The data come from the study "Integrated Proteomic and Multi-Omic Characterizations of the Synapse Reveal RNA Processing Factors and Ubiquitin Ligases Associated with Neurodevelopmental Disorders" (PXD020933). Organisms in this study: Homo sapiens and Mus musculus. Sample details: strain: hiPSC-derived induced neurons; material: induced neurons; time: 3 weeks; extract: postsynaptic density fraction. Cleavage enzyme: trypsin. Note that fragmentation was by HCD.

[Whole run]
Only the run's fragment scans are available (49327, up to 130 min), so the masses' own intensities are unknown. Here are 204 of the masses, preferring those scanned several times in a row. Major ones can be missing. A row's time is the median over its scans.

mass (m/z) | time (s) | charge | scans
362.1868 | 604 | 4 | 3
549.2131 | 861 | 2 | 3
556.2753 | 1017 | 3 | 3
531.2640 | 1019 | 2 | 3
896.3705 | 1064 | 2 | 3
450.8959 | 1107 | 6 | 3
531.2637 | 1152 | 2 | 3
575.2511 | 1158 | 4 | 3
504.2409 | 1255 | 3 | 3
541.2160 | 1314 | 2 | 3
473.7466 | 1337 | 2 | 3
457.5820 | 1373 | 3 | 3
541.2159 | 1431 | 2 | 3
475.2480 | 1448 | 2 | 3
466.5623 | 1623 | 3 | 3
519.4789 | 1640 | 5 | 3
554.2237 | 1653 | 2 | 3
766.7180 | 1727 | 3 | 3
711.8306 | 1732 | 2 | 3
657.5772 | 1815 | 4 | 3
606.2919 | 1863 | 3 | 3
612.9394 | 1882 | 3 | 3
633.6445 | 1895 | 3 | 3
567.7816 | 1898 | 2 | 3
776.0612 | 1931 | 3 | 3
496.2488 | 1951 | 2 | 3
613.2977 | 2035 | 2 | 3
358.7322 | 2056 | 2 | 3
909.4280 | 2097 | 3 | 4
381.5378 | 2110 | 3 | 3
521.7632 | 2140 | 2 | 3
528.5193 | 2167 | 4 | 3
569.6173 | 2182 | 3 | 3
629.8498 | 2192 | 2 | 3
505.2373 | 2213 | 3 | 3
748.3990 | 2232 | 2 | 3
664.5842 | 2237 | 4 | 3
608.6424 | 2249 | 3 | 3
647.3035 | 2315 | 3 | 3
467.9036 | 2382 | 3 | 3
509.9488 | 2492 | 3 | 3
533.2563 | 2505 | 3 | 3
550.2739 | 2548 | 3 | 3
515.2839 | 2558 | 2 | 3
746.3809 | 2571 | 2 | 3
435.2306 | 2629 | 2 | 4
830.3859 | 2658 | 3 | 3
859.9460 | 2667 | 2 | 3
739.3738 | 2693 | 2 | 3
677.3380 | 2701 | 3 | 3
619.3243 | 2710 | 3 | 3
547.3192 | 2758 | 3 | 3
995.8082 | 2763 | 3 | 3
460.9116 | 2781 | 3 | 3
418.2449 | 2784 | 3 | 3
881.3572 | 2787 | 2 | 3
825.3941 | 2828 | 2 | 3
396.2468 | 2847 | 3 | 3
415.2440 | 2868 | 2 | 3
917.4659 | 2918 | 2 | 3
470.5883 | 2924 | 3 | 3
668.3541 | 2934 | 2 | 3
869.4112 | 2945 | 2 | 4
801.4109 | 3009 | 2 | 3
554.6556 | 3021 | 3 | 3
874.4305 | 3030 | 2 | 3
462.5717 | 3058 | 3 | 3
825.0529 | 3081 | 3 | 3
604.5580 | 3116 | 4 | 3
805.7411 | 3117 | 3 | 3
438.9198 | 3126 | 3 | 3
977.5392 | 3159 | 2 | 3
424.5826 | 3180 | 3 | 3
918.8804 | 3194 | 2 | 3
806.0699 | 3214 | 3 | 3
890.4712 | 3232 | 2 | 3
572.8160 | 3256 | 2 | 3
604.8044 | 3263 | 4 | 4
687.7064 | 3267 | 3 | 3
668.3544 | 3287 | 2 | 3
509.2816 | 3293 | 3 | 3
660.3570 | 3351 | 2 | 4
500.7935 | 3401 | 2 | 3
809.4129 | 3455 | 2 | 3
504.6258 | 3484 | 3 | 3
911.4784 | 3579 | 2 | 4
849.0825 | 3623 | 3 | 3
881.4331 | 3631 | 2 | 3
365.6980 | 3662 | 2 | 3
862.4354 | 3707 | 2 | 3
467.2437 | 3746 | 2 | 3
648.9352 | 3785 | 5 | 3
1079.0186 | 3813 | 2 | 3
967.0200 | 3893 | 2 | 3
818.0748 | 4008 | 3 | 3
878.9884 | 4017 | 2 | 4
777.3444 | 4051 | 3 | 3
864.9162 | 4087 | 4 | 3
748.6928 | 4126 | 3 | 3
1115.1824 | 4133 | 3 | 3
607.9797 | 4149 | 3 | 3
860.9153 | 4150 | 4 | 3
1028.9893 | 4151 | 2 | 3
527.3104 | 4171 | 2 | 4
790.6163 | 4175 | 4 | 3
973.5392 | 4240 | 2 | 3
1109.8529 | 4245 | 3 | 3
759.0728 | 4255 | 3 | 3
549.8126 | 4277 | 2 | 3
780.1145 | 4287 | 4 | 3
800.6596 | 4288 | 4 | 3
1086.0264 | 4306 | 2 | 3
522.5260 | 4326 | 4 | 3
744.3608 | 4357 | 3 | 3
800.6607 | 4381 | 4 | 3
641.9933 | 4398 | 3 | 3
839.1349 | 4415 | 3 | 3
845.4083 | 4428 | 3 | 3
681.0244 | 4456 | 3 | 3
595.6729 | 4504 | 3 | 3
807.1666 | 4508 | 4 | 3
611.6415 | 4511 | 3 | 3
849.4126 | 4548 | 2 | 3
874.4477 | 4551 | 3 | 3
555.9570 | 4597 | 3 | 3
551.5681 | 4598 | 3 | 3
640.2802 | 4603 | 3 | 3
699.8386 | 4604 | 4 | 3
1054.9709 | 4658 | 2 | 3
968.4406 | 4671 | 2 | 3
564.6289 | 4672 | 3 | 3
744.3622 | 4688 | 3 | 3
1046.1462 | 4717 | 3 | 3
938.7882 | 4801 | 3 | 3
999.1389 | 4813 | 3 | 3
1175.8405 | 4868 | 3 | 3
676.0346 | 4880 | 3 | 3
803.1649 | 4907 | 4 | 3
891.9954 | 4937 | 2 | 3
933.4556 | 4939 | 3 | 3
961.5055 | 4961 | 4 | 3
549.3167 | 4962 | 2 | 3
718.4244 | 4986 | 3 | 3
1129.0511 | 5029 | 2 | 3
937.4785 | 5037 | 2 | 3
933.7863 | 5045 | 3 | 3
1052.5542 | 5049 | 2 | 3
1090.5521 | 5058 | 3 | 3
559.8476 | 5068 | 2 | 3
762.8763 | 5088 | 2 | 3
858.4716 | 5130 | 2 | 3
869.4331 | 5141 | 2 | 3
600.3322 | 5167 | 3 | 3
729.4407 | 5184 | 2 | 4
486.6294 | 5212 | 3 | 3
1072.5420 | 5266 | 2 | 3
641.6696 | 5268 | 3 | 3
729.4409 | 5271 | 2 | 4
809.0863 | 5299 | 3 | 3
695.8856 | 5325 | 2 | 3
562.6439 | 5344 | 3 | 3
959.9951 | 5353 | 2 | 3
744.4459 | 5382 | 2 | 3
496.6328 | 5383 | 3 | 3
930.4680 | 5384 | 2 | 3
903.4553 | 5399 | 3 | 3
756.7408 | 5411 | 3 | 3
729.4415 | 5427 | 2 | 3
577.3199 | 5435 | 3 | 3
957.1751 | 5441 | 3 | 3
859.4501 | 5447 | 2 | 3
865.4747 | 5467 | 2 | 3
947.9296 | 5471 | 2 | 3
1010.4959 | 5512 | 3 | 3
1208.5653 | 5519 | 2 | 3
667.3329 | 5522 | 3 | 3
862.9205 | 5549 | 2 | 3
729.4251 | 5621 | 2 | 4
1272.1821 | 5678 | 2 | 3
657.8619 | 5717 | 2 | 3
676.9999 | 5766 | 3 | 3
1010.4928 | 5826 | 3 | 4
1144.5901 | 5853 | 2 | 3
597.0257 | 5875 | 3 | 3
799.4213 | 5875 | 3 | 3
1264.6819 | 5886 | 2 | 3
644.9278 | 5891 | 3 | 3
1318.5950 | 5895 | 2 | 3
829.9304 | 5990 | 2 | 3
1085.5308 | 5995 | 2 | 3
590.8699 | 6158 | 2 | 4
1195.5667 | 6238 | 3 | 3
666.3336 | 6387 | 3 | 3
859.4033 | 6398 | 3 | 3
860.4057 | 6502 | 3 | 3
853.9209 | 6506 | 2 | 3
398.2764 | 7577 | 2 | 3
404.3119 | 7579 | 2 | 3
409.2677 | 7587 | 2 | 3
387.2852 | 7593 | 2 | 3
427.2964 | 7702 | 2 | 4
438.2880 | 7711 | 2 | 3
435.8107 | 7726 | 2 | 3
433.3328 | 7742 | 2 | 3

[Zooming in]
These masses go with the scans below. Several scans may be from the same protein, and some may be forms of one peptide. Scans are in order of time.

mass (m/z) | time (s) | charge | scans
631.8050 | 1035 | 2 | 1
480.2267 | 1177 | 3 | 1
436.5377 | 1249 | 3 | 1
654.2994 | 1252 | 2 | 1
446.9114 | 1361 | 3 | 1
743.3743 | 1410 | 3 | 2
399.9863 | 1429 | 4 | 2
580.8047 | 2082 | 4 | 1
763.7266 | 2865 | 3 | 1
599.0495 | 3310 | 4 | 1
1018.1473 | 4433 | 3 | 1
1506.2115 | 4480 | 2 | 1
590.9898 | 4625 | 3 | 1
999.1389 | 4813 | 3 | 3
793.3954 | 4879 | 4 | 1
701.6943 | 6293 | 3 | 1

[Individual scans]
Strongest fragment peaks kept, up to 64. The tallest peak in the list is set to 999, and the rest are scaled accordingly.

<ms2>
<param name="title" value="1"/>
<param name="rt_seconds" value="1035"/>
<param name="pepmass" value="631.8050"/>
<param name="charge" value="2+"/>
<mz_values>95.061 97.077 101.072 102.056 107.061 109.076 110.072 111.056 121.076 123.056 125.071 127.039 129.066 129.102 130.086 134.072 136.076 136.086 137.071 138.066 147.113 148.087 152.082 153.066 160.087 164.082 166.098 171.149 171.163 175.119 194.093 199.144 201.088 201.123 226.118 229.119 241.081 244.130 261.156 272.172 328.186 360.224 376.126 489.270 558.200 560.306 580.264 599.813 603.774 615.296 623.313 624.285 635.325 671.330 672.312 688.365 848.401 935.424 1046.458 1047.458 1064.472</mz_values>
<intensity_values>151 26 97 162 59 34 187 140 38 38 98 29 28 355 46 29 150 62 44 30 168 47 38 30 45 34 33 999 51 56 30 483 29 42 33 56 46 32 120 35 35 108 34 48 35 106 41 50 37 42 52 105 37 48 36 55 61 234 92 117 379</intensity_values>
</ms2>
Top hit: VVESC[Carbamidomethyl]QAEVNK
Chance of being right: 99%
Assigned peaks: immonium Q (101.072); immonium E (102.056); y1-H2O (129.102); y1-NH3 (130.086); y1 (147.113); a2 (171.149); b2 (199.144); AE internal (201.088); VE-CO internal (201.123); VE internal (229.119); y2-NH3 (244.130); y2 (261.156); b3 (328.186); y3 (360.224); y4 (489.270); y5 (560.306); y6-NH3 (671.330); y6 (688.365); y7 (848.401); y8 (935.424); y9-H2O (1046.458); y9-NH3 (1047.458); y9 (1064.472)

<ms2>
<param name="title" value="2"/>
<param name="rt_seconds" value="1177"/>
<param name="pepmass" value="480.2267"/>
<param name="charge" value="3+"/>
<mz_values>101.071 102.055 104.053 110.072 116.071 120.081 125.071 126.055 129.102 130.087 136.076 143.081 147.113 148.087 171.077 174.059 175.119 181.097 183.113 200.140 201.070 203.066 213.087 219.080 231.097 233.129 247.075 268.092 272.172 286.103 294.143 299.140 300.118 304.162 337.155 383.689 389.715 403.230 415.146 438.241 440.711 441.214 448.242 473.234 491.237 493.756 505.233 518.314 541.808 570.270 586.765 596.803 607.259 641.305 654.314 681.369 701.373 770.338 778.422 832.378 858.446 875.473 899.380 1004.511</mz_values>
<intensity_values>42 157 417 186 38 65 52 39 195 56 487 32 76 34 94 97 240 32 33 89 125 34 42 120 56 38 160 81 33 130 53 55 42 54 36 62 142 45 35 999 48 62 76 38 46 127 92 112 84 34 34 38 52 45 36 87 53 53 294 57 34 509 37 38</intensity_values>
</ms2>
Top hit: MDSTEPPYSQKR
Chance of being right: 99%
Assigned peaks: immonium Q (101.071); immonium E (102.055); immonium M (104.053); immonium Y (136.076); y1 (175.119); DS internal (203.066); TE-H2O internal (213.087); a2 (219.080); TE internal (231.097); b2 (247.075); y6++ (389.715); y7++ (438.241); y8-H2O++ (493.756); y10++ (596.803); y11++ (654.314); y5 (681.369); y6 (778.422); y7-NH3 (858.446); y7 (875.473); y8 (1004.511)

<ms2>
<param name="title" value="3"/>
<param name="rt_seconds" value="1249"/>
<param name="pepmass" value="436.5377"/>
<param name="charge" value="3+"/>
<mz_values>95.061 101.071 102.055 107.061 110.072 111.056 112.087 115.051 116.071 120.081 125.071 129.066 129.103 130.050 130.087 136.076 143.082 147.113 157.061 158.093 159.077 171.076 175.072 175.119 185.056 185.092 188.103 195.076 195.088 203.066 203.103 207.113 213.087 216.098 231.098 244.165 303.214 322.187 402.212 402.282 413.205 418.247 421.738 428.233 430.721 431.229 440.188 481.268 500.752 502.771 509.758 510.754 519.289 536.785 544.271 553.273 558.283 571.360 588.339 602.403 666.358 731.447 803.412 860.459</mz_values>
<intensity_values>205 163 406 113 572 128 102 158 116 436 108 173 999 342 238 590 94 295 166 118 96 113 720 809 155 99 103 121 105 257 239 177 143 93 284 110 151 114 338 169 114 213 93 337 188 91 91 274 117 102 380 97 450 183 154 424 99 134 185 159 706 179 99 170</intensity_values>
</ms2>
Top hit: DSSGTGHFTSGVR
Chance of being right: 99%
Assigned peaks: immonium H (110.072); immonium R-NH3 (112.087); immonium F (120.081); y1-NH3 (158.093); GT internal (159.077); a2 (175.072); y1 (175.119); b2-H2O (185.056); GH internal (195.088); b2 (203.066); GTG internal (216.098); y7++ (402.212); y8++ (430.721); y10-H2O++ (500.752); y10++ (509.758); y5 (519.289); y11-H2O++ (544.271); y11++ (553.273); y6 (666.358); y7 (803.412)

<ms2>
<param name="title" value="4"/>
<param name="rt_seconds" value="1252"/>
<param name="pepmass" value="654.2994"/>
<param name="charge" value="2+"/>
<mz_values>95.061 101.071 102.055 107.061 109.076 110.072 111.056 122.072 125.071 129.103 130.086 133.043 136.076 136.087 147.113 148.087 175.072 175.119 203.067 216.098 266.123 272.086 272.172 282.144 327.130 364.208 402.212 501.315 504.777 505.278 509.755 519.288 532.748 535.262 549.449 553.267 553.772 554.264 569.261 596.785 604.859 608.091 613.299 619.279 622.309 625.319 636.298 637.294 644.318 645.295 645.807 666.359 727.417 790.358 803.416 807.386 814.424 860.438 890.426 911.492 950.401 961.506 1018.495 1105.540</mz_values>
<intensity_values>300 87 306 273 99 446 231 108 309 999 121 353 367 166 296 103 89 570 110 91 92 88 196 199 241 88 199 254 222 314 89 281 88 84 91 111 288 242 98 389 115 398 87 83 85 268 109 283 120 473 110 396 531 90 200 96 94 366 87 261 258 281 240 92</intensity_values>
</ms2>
The same neutral mass as scan 3, in a different charge state and at about the same time. Shared peaks include that scan's b2, y1, y5, y6, y7, y7++, y10++ and y11++.
Top hit: DSSGTGHFTSGVR
Chance of being right: 90%
Assigned peaks: immonium H (110.072); a2 (175.072); y1 (175.119); b2 (203.067); GTG internal (216.098); b3-H2O (272.086); y7++ (402.212); y10++ (509.755); y5 (519.288); y11++ (553.267); y12++ (596.785); parent-H2O++ (645.295); y6 (666.359); y7 (803.416); y8 (860.438); y10 (1018.495); y11 (1105.540)

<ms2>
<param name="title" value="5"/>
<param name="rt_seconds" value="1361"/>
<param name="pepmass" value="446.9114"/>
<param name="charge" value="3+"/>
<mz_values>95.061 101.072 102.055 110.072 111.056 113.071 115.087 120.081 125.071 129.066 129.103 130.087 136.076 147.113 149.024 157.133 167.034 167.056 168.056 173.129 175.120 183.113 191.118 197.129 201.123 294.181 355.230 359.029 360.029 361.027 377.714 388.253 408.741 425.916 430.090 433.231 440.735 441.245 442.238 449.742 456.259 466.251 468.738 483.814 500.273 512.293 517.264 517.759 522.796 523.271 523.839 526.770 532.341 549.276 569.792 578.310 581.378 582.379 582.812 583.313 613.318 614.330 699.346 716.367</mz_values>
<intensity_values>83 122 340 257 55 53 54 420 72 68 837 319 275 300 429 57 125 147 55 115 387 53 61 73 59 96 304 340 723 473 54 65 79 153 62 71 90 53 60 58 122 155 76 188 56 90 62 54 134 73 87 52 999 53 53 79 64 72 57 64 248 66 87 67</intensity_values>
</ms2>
Top hit: IARDEGGKAFFK
Chance of being right: 99%
Assigned peaks: immonium E (102.055); immonium F (120.081); y1-H2O (129.103); y1-NH3 (130.087); y1 (147.113); a2 (157.133); y2 (294.181); y7++ (377.714); y8-H2O++ (433.231); b9-H2O++ (440.735); y3 (441.245); y8++ (442.238); b9++ (449.742); b4 (456.259); y4 (512.293); b10++ (523.271); y11++ (613.318); b7 (699.346)

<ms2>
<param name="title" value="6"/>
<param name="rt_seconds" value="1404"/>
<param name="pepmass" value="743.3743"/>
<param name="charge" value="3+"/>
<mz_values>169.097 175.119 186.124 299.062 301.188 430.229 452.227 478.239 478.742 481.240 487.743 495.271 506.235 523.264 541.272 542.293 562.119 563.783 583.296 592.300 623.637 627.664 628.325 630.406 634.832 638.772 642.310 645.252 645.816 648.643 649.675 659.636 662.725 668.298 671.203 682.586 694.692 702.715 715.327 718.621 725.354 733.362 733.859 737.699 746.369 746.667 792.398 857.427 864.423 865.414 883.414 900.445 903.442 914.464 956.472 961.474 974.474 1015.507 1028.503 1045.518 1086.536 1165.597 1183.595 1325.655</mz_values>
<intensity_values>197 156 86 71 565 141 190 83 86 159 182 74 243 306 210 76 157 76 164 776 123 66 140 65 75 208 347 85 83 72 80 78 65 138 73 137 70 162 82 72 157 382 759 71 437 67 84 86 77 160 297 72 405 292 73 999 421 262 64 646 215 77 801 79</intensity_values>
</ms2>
Top hit: ELSEASKQTANVLSGAC[Carbamidomethyl]GLHR
Chance of being right: 60%
Assigned peaks: y1 (175.119); b9-H2O++ (478.742); b9++ (487.743); b10++ (523.264); y11-H2O++ (583.296); y11++ (592.300); y5 (642.310); y14-H2O++ (733.362); y14-NH3++ (733.859); parent-NH3+++ (737.699); b17-NH3++ (865.414); b9-H2O (956.472); b9 (974.474); b10-NH3 (1028.503); b10 (1045.518); y11-H2O (1165.597); y11 (1183.595)

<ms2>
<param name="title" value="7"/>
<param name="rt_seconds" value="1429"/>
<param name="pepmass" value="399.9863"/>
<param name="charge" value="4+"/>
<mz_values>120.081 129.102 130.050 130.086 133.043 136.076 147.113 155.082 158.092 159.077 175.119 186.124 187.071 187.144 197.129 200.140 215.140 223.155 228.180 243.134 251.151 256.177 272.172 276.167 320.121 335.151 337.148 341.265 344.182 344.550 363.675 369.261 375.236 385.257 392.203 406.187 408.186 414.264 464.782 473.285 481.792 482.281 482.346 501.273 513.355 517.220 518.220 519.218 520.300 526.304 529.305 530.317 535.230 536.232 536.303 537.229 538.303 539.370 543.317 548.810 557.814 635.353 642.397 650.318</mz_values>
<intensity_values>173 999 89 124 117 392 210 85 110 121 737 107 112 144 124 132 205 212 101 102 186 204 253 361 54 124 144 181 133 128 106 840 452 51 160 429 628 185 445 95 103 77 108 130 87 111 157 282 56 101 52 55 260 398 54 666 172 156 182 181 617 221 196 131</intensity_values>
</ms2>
Top hit: HIIKENKVPYVTR
Chance of being right: 99%
Assigned peaks: immonium Y (136.076); y1-NH3 (158.092); y1 (175.119); a2 (223.155); b2 (251.151); y2 (276.167); y3 (375.236); b8-NH3++ (473.285); b8++ (481.792); b9++ (530.317); y4 (538.303); y5 (635.353)

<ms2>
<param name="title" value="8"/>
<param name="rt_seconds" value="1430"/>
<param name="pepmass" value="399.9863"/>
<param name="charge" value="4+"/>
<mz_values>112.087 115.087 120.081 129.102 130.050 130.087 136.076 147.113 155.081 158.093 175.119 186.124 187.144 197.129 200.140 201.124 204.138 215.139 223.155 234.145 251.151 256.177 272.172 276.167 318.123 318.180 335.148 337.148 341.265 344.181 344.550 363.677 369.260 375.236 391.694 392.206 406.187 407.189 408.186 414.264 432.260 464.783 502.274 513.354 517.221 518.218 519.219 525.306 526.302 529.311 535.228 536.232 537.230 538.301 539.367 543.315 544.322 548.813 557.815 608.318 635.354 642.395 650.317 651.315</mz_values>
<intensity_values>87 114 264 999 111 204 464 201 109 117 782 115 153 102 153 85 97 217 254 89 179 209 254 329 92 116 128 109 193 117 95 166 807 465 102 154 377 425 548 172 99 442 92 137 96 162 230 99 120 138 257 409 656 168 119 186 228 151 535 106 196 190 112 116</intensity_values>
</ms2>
Same precursor as scan 7 and at about the same time. Recurring here: that scan's b2, y1, y2, y3, y4 and y5.
Top hit: HIIKENKVPYVTR
Chance of being right: 99%
Assigned peaks: immonium R-NH3 (112.087); immonium Y (136.076); y1-NH3 (158.093); y1 (175.119); a2 (223.155); b2 (251.151); y2 (276.167); y5++ (318.180); y3 (375.236); b7++ (432.260); y4 (538.301); y5 (635.354)

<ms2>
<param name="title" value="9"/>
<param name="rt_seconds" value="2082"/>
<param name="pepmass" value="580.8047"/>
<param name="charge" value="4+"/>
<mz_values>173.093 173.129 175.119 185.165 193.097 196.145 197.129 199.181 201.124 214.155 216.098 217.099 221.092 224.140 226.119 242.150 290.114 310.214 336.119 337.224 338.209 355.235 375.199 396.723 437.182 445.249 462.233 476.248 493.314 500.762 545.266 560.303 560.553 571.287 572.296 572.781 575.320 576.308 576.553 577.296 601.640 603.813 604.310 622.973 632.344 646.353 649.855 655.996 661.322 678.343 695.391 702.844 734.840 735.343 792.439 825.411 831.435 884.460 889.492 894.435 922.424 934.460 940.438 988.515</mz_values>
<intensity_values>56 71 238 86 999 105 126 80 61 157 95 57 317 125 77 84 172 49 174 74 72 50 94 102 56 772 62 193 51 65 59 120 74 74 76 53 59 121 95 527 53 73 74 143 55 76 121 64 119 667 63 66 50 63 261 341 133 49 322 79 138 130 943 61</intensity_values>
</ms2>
Top hit: QLIVGVNKM[Oxidation]DSTEPPYSQK[Methyl]R
Chance of being right: 85%
Assigned peaks: y1 (175.119); a2 (214.155); b2-H2O (224.140); b2 (242.150); b3-H2O (337.224); b3-NH3 (338.209); b3 (355.235); y6++ (396.723); y7++ (445.249); b5-H2O (493.314); y8-H2O++ (500.762); parent-H2O++++ (576.308); parent-NH3++++ (576.553); y10++ (603.813); y10++ isotope (604.310); y16+++ (622.973); y17+++ (655.996); y11++ (661.322); y5 (695.391); y12-CH4SO++ (702.844); y12++ (734.840); y12++ isotope (735.343); y6 (792.439); y7 (889.492)

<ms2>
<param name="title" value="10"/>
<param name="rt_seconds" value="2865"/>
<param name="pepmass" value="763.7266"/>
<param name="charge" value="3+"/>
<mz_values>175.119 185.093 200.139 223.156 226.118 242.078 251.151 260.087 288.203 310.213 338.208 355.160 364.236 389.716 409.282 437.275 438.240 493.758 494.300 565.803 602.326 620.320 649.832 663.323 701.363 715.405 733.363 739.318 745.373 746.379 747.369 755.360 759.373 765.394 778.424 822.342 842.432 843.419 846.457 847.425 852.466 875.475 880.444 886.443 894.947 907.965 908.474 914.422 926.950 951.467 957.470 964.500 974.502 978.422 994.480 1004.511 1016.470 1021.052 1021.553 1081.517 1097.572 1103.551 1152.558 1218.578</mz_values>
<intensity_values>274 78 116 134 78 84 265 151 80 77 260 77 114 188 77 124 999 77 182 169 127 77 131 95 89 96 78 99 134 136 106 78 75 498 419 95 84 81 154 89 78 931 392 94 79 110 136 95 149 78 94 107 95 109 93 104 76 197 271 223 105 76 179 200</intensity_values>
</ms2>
Relative to scan 2, this peptide measures about 850.50 Da heavier. The peaks in common include that scan's y1, y6, y6++, y7, y7++ and y8. Shifted by that mass: that scan's b2 to 1097.572 (b10 here).
Top hit: [Gln->pyro-Glu]-QLIVGVNKM[Oxidation]DSTEPPYSQKR
Chance of being right: 90%
Assigned peaks: y1 (175.119); a3 (310.213); b3 (338.208); y6++ (389.716); a4 (409.282); b4 (437.275); y7++ (438.240); y8-H2O++ (493.758); b5 (494.300); PPYSQK internal (701.363); b14-H2O++ (747.369); y6 (778.424); y7 (875.475); b16++ (886.443); y16-CH4SO++ (894.947); y16++ (926.950); y8 (1004.511); b10 (1097.572)

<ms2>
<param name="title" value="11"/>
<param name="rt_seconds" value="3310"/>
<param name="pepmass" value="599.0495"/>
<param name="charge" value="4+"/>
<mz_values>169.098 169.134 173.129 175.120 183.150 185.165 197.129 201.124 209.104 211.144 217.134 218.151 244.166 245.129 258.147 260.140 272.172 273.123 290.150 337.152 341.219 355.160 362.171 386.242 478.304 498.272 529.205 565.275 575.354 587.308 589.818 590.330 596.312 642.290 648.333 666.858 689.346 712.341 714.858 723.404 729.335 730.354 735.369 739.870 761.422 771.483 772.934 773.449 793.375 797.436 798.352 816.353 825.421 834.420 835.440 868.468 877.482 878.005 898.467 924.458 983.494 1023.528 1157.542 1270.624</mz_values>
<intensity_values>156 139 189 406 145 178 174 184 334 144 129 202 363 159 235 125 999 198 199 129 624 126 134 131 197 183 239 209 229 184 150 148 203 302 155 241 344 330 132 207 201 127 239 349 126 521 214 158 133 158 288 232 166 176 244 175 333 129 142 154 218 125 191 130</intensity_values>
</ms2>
Top hit: AHPFFESVTWENLHQQTPPK
Chance of being right: 90%
Assigned peaks: b2 (209.104); y2 (244.166); y3 (341.219); y10-H2O++ (587.308); y10++ (596.312); y11++ (689.346); b6 (729.335); y12++ (739.870); b7-H2O (798.352); b7 (816.353); y7 (835.440)

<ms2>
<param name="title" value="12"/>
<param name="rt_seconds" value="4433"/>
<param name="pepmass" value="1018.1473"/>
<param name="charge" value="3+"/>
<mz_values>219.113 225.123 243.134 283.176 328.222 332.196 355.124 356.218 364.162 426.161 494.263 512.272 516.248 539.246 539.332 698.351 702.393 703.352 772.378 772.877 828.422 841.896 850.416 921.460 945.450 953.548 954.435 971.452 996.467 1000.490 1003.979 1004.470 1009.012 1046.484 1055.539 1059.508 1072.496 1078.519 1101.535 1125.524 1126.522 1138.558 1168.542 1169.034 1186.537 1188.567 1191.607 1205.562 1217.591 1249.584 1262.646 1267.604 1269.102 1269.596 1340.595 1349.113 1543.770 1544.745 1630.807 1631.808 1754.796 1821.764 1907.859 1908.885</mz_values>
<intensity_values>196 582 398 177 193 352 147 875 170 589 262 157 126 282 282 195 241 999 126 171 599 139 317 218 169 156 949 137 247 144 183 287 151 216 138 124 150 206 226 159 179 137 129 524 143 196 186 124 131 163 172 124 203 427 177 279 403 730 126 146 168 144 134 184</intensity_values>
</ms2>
Top hit: SGDAAIVDMVPGK[Carbamidomethyl]PMC[Carbamidomethyl]VESFSDYPPLGR
Chance of being right: 35%
Assigned peaks: y5 (539.332); b14++ (698.351); y6 (702.393); y10 (1138.558); y11-H2O (1249.584); y11 (1267.604); y22++ (1269.596); y15 (1754.796)

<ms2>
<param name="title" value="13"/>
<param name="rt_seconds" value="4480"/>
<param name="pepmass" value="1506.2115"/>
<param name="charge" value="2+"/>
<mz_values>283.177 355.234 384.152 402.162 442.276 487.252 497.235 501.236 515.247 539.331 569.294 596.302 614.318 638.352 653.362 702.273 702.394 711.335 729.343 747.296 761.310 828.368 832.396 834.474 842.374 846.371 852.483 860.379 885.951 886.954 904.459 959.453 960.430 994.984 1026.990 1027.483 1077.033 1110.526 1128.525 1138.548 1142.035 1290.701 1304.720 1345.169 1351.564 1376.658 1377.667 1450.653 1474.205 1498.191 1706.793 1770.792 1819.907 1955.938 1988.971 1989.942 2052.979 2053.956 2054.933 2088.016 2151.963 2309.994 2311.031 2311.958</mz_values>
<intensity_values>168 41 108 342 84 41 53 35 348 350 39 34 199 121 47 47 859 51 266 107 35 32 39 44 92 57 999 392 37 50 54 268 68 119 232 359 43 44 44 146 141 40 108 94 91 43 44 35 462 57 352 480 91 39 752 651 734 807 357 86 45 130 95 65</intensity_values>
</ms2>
Top hit: SGDAAIVDMVPGKPM[Oxidation]C[Carbamidomethyl]VESFSDYPPLGR
Chance of being right: 99%
Assigned peaks: PGK internal (283.177); AAIV internal (355.234); b5-H2O (384.152); b5 (402.162); y4 (442.276); a6 (487.252); b6-H2O (497.235); b6 (515.247); y5 (539.331); b7-H2O (596.302); b7 (614.318); y6 (702.394); b8-H2O (711.335); b8 (729.343); y14-H2O++ (828.368); b9-H2O (842.374); b9 (860.379); y8 (904.459); b10 (959.453); y18-CH4SO++ (994.984); y18++ (1026.990); y18++ isotope (1027.483); y10 (1138.548); y20++ (1142.035); y25++ (1376.658); parent-CH4SO++ (1474.205); y15-CH4SO (1706.793); y15 (1770.792); y17 (1955.938); y18 (2052.979); y19-CH4SO (2088.016); b22 (2309.994)

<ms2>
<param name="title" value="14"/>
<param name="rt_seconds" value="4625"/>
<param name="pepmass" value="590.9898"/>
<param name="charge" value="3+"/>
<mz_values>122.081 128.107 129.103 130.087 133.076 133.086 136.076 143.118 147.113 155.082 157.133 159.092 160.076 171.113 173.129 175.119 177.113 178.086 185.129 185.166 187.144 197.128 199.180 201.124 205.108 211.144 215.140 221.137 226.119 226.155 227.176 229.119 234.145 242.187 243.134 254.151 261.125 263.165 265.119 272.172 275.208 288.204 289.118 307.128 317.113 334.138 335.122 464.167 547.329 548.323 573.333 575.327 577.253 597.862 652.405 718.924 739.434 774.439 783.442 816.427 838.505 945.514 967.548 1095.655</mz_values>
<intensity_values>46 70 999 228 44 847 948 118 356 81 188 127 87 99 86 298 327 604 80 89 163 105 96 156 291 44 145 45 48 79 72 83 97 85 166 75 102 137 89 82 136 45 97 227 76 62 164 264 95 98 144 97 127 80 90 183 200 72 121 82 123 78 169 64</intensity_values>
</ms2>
Top hit: [Acetyl]-YEEIVKEVSTYIKK
Chance of being right: 85%
Assigned peaks: y1-H2O (129.103); y1-NH3 (130.087); immonium Y (136.076); y1 (147.113); a1 (178.086); EV-CO internal (201.124); EI-CO internal (215.140); EV internal (229.119); IK internal (242.187); EI internal (243.134); TY internal (265.119); y2 (275.208); a2 (307.128); b2-H2O (317.113); b2 (335.122); b3 (464.167); y9++ (548.323); b4 (577.253); y10++ (597.862); y5 (652.405); y12++ (718.924); y6 (739.434); y13-H2O++ (774.439); y13++ (783.442); y7 (838.505); y8 (967.548); y9 (1095.655)

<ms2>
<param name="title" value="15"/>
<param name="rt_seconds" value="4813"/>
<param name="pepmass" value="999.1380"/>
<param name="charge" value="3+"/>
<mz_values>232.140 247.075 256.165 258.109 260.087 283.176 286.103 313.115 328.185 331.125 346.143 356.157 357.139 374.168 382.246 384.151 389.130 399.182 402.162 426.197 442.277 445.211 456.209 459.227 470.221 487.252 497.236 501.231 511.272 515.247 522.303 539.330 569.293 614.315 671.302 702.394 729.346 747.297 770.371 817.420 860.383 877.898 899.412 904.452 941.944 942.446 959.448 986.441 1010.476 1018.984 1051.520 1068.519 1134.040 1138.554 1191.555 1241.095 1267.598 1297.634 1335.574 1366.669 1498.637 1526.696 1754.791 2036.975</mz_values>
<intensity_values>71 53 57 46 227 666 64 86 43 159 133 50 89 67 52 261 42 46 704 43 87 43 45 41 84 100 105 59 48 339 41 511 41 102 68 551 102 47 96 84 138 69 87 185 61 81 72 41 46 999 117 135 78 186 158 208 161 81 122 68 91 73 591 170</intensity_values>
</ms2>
Compared with scan 13, this peptide measures about 16.02 Da lighter. Shared peaks include that scan's b8, b9, b10, y4, y5, y6, y8 and y10. Moved by the same mass, divided by the ion's charge: scan 13's y15 to 1754.791, y18 to 2036.975, y18++ to 1018.984, y20++ to 1134.040.
Top hit: SGDAAIVDMVPGKPMC[Carbamidomethyl]VESFSDYPPLGR
Chance of being right: 99%
Assigned peaks: y2 (232.140); DM internal (247.075); AAI internal (256.165); DAA internal (258.109); b3 (260.087); PGK internal (283.176); b4-H2O (313.115); IVD internal (328.185); b4 (331.125); VDM internal (346.143); a5 (374.168); VPGK internal (382.246); b5-H2O (384.151); PMC[Carbamidomethyl] internal (389.130); b5 (402.162); y4 (442.277); VDMV internal (445.211); IVDM internal (459.227); a6 (487.252); b6-H2O (497.236); PGKPM internal (511.272); b6 (515.247); y5-NH3 (522.303); y5 (539.330); b7 (614.315); PGKPMC[Carbamidomethyl] internal (671.302); y6 (702.394); b8 (729.346); y7 (817.420); b9 (860.383); y15++ (877.898); y8 (904.452); y16++ (941.944); y16++ isotope (942.446); b10 (959.448); y18-NH3++ (1010.476); y18++ (1018.984); y9 (1051.520); y19++ (1068.519); y20++ (1134.040); y10 (1138.554); y21++ (1191.555); y22++ (1241.095); y11 (1267.598); y23++ (1297.634); y12 (1366.669); y13 (1526.696); y15 (1754.791); y18 (2036.975)

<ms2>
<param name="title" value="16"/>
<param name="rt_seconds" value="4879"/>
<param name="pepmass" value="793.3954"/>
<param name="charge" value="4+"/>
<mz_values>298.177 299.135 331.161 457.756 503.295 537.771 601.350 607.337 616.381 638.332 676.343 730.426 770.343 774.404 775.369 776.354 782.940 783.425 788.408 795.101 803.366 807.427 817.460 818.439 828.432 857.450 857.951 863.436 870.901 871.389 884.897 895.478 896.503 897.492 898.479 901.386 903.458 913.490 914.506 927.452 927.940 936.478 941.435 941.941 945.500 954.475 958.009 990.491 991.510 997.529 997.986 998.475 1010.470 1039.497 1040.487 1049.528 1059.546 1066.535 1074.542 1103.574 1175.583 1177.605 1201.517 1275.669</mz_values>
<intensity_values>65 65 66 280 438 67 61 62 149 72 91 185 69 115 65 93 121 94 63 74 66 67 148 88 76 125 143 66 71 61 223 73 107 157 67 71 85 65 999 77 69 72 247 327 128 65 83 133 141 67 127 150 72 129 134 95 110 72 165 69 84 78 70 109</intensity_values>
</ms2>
Top hit: SKDYEFMWNPHLGYILTC[Carbamidomethyl]PSNLGTGLR via the M+1 peak
Chance of being right: 90%
Assigned peaks: PSN internal (299.135); b3 (331.161); y9++ (457.756); y5 (503.295); y10++ (537.771); y6 (616.381); y7 (730.426); b6 (770.343); y14-NH3++ (774.404); b13++ (803.366); y8 (817.460); b14++ (884.897); y9-H2O (896.503); y9-NH3 (897.492); b7 (901.386); y9 (914.506); y17++ (936.478); b15++ (941.435); b15++ isotope (941.941); b16++ (997.986); b17-H2O++ (1039.497); y10 (1074.542); y11 (1175.583); b9 (1201.517)

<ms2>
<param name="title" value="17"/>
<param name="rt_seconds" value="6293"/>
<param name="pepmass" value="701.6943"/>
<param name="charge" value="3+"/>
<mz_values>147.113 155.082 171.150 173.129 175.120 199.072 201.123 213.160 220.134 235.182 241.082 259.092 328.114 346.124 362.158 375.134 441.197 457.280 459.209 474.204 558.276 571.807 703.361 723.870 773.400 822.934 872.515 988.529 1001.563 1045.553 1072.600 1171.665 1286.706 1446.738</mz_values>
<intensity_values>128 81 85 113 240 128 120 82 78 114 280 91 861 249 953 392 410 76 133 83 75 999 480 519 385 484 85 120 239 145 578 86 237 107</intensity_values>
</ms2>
Top hit: [Acetyl]-SESLVVC[Carbamidomethyl]DVAEDLVEKLR
Chance of being right: 99%
Assigned peaks: SL-CO internal (173.129); y1 (175.120); SL internal (201.123); LV internal (213.160); b2-H2O (241.082); b2 (259.092); b3-H2O (328.114); b3 (346.124); VC[Carbamidomethyl]D internal (375.134); b4-H2O (441.197); b4 (459.209); VVC[Carbamidomethyl]D internal (474.204); b5 (558.276); y12++ (723.870); y13++ (773.400); y14++ (822.934); y7 (872.515); y8 (1001.563); y9 (1072.600); y10 (1171.665); y11 (1286.706); y12 (1446.738)

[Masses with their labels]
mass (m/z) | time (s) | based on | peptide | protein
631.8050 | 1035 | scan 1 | VVESC[Carbamidomethyl]QAEVNK | ABRAXAS2
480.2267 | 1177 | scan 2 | MDSTEPPYSQKR | EEF1A1 (or a close relative)
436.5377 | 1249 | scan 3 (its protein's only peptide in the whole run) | DSSGTGHFTSGVR | GSK3B (rests on one peptide)
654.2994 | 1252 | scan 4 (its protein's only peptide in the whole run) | DSSGTGHFTSGVR | GSK3B (rests on one peptide)
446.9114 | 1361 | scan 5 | IARDEGGKAFFK | SLC25A5
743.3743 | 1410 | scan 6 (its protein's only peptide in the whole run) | ELSEASKQTANVLSGAC[Carbamidomethyl]GLHR (uncertain) | Acsm2, if the peptide is right (rests on one peptide)
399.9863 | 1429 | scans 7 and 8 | HIIKENKVPYVTR | PDPK1 (or a close relative)
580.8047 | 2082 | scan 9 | QLIVGVNKM[Oxidation]DSTEPPYSQK[Methyl]R | EEF1A1 (or a close relative)
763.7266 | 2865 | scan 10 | [Gln->pyro-Glu]-QLIVGVNKM[Oxidation]DSTEPPYSQKR | EEF1A1 (or a close relative)
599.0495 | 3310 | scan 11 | AHPFFESVTWENLHQQTPPK | PDPK1 (or a close relative)
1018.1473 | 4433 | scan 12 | SGDAAIVDMVPGK[Carbamidomethyl]PMC[Carbamidomethyl]VESFSDYPPLGR (only a guess) | EEF1A1 (or a close relative), if the peptide is right
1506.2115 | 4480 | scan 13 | SGDAAIVDMVPGKPM[Oxidation]C[Carbamidomethyl]VESFSDYPPLGR | EEF1A1 (or a close relative)
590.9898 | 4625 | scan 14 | [Acetyl]-YEEIVKEVSTYIKK | EEF1A1 (or a close relative)
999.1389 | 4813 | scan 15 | SGDAAIVDMVPGKPMC[Carbamidomethyl]VESFSDYPPLGR | EEF1A1 (or a close relative)
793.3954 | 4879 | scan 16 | SKDYEFMWNPHLGYILTC[Carbamidomethyl]PSNLGTGLR via the M+1 peak | CKB
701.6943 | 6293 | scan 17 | [Acetyl]-SESLVVC[Carbamidomethyl]DVAEDLVEKLR | GMFB

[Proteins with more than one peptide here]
- Scans 2, 9, 10, 13, 14 and 15: 4 peptides of Elongation factor 1-alpha 1 (EEF1A1, P68104). These scans cover residues 147-180 and 396-423 of its 462 residues. Each could also come from a close relative. Scan 12 may belong here too.
- Scans 7, 8 and 11: 2 peptides of 3-phosphoinositide-dependent protein kinase 1 (PDPK1, O15530). These scans cover residues 117-129 and 338-357 of its 556 residues. Each could also come from a close relative.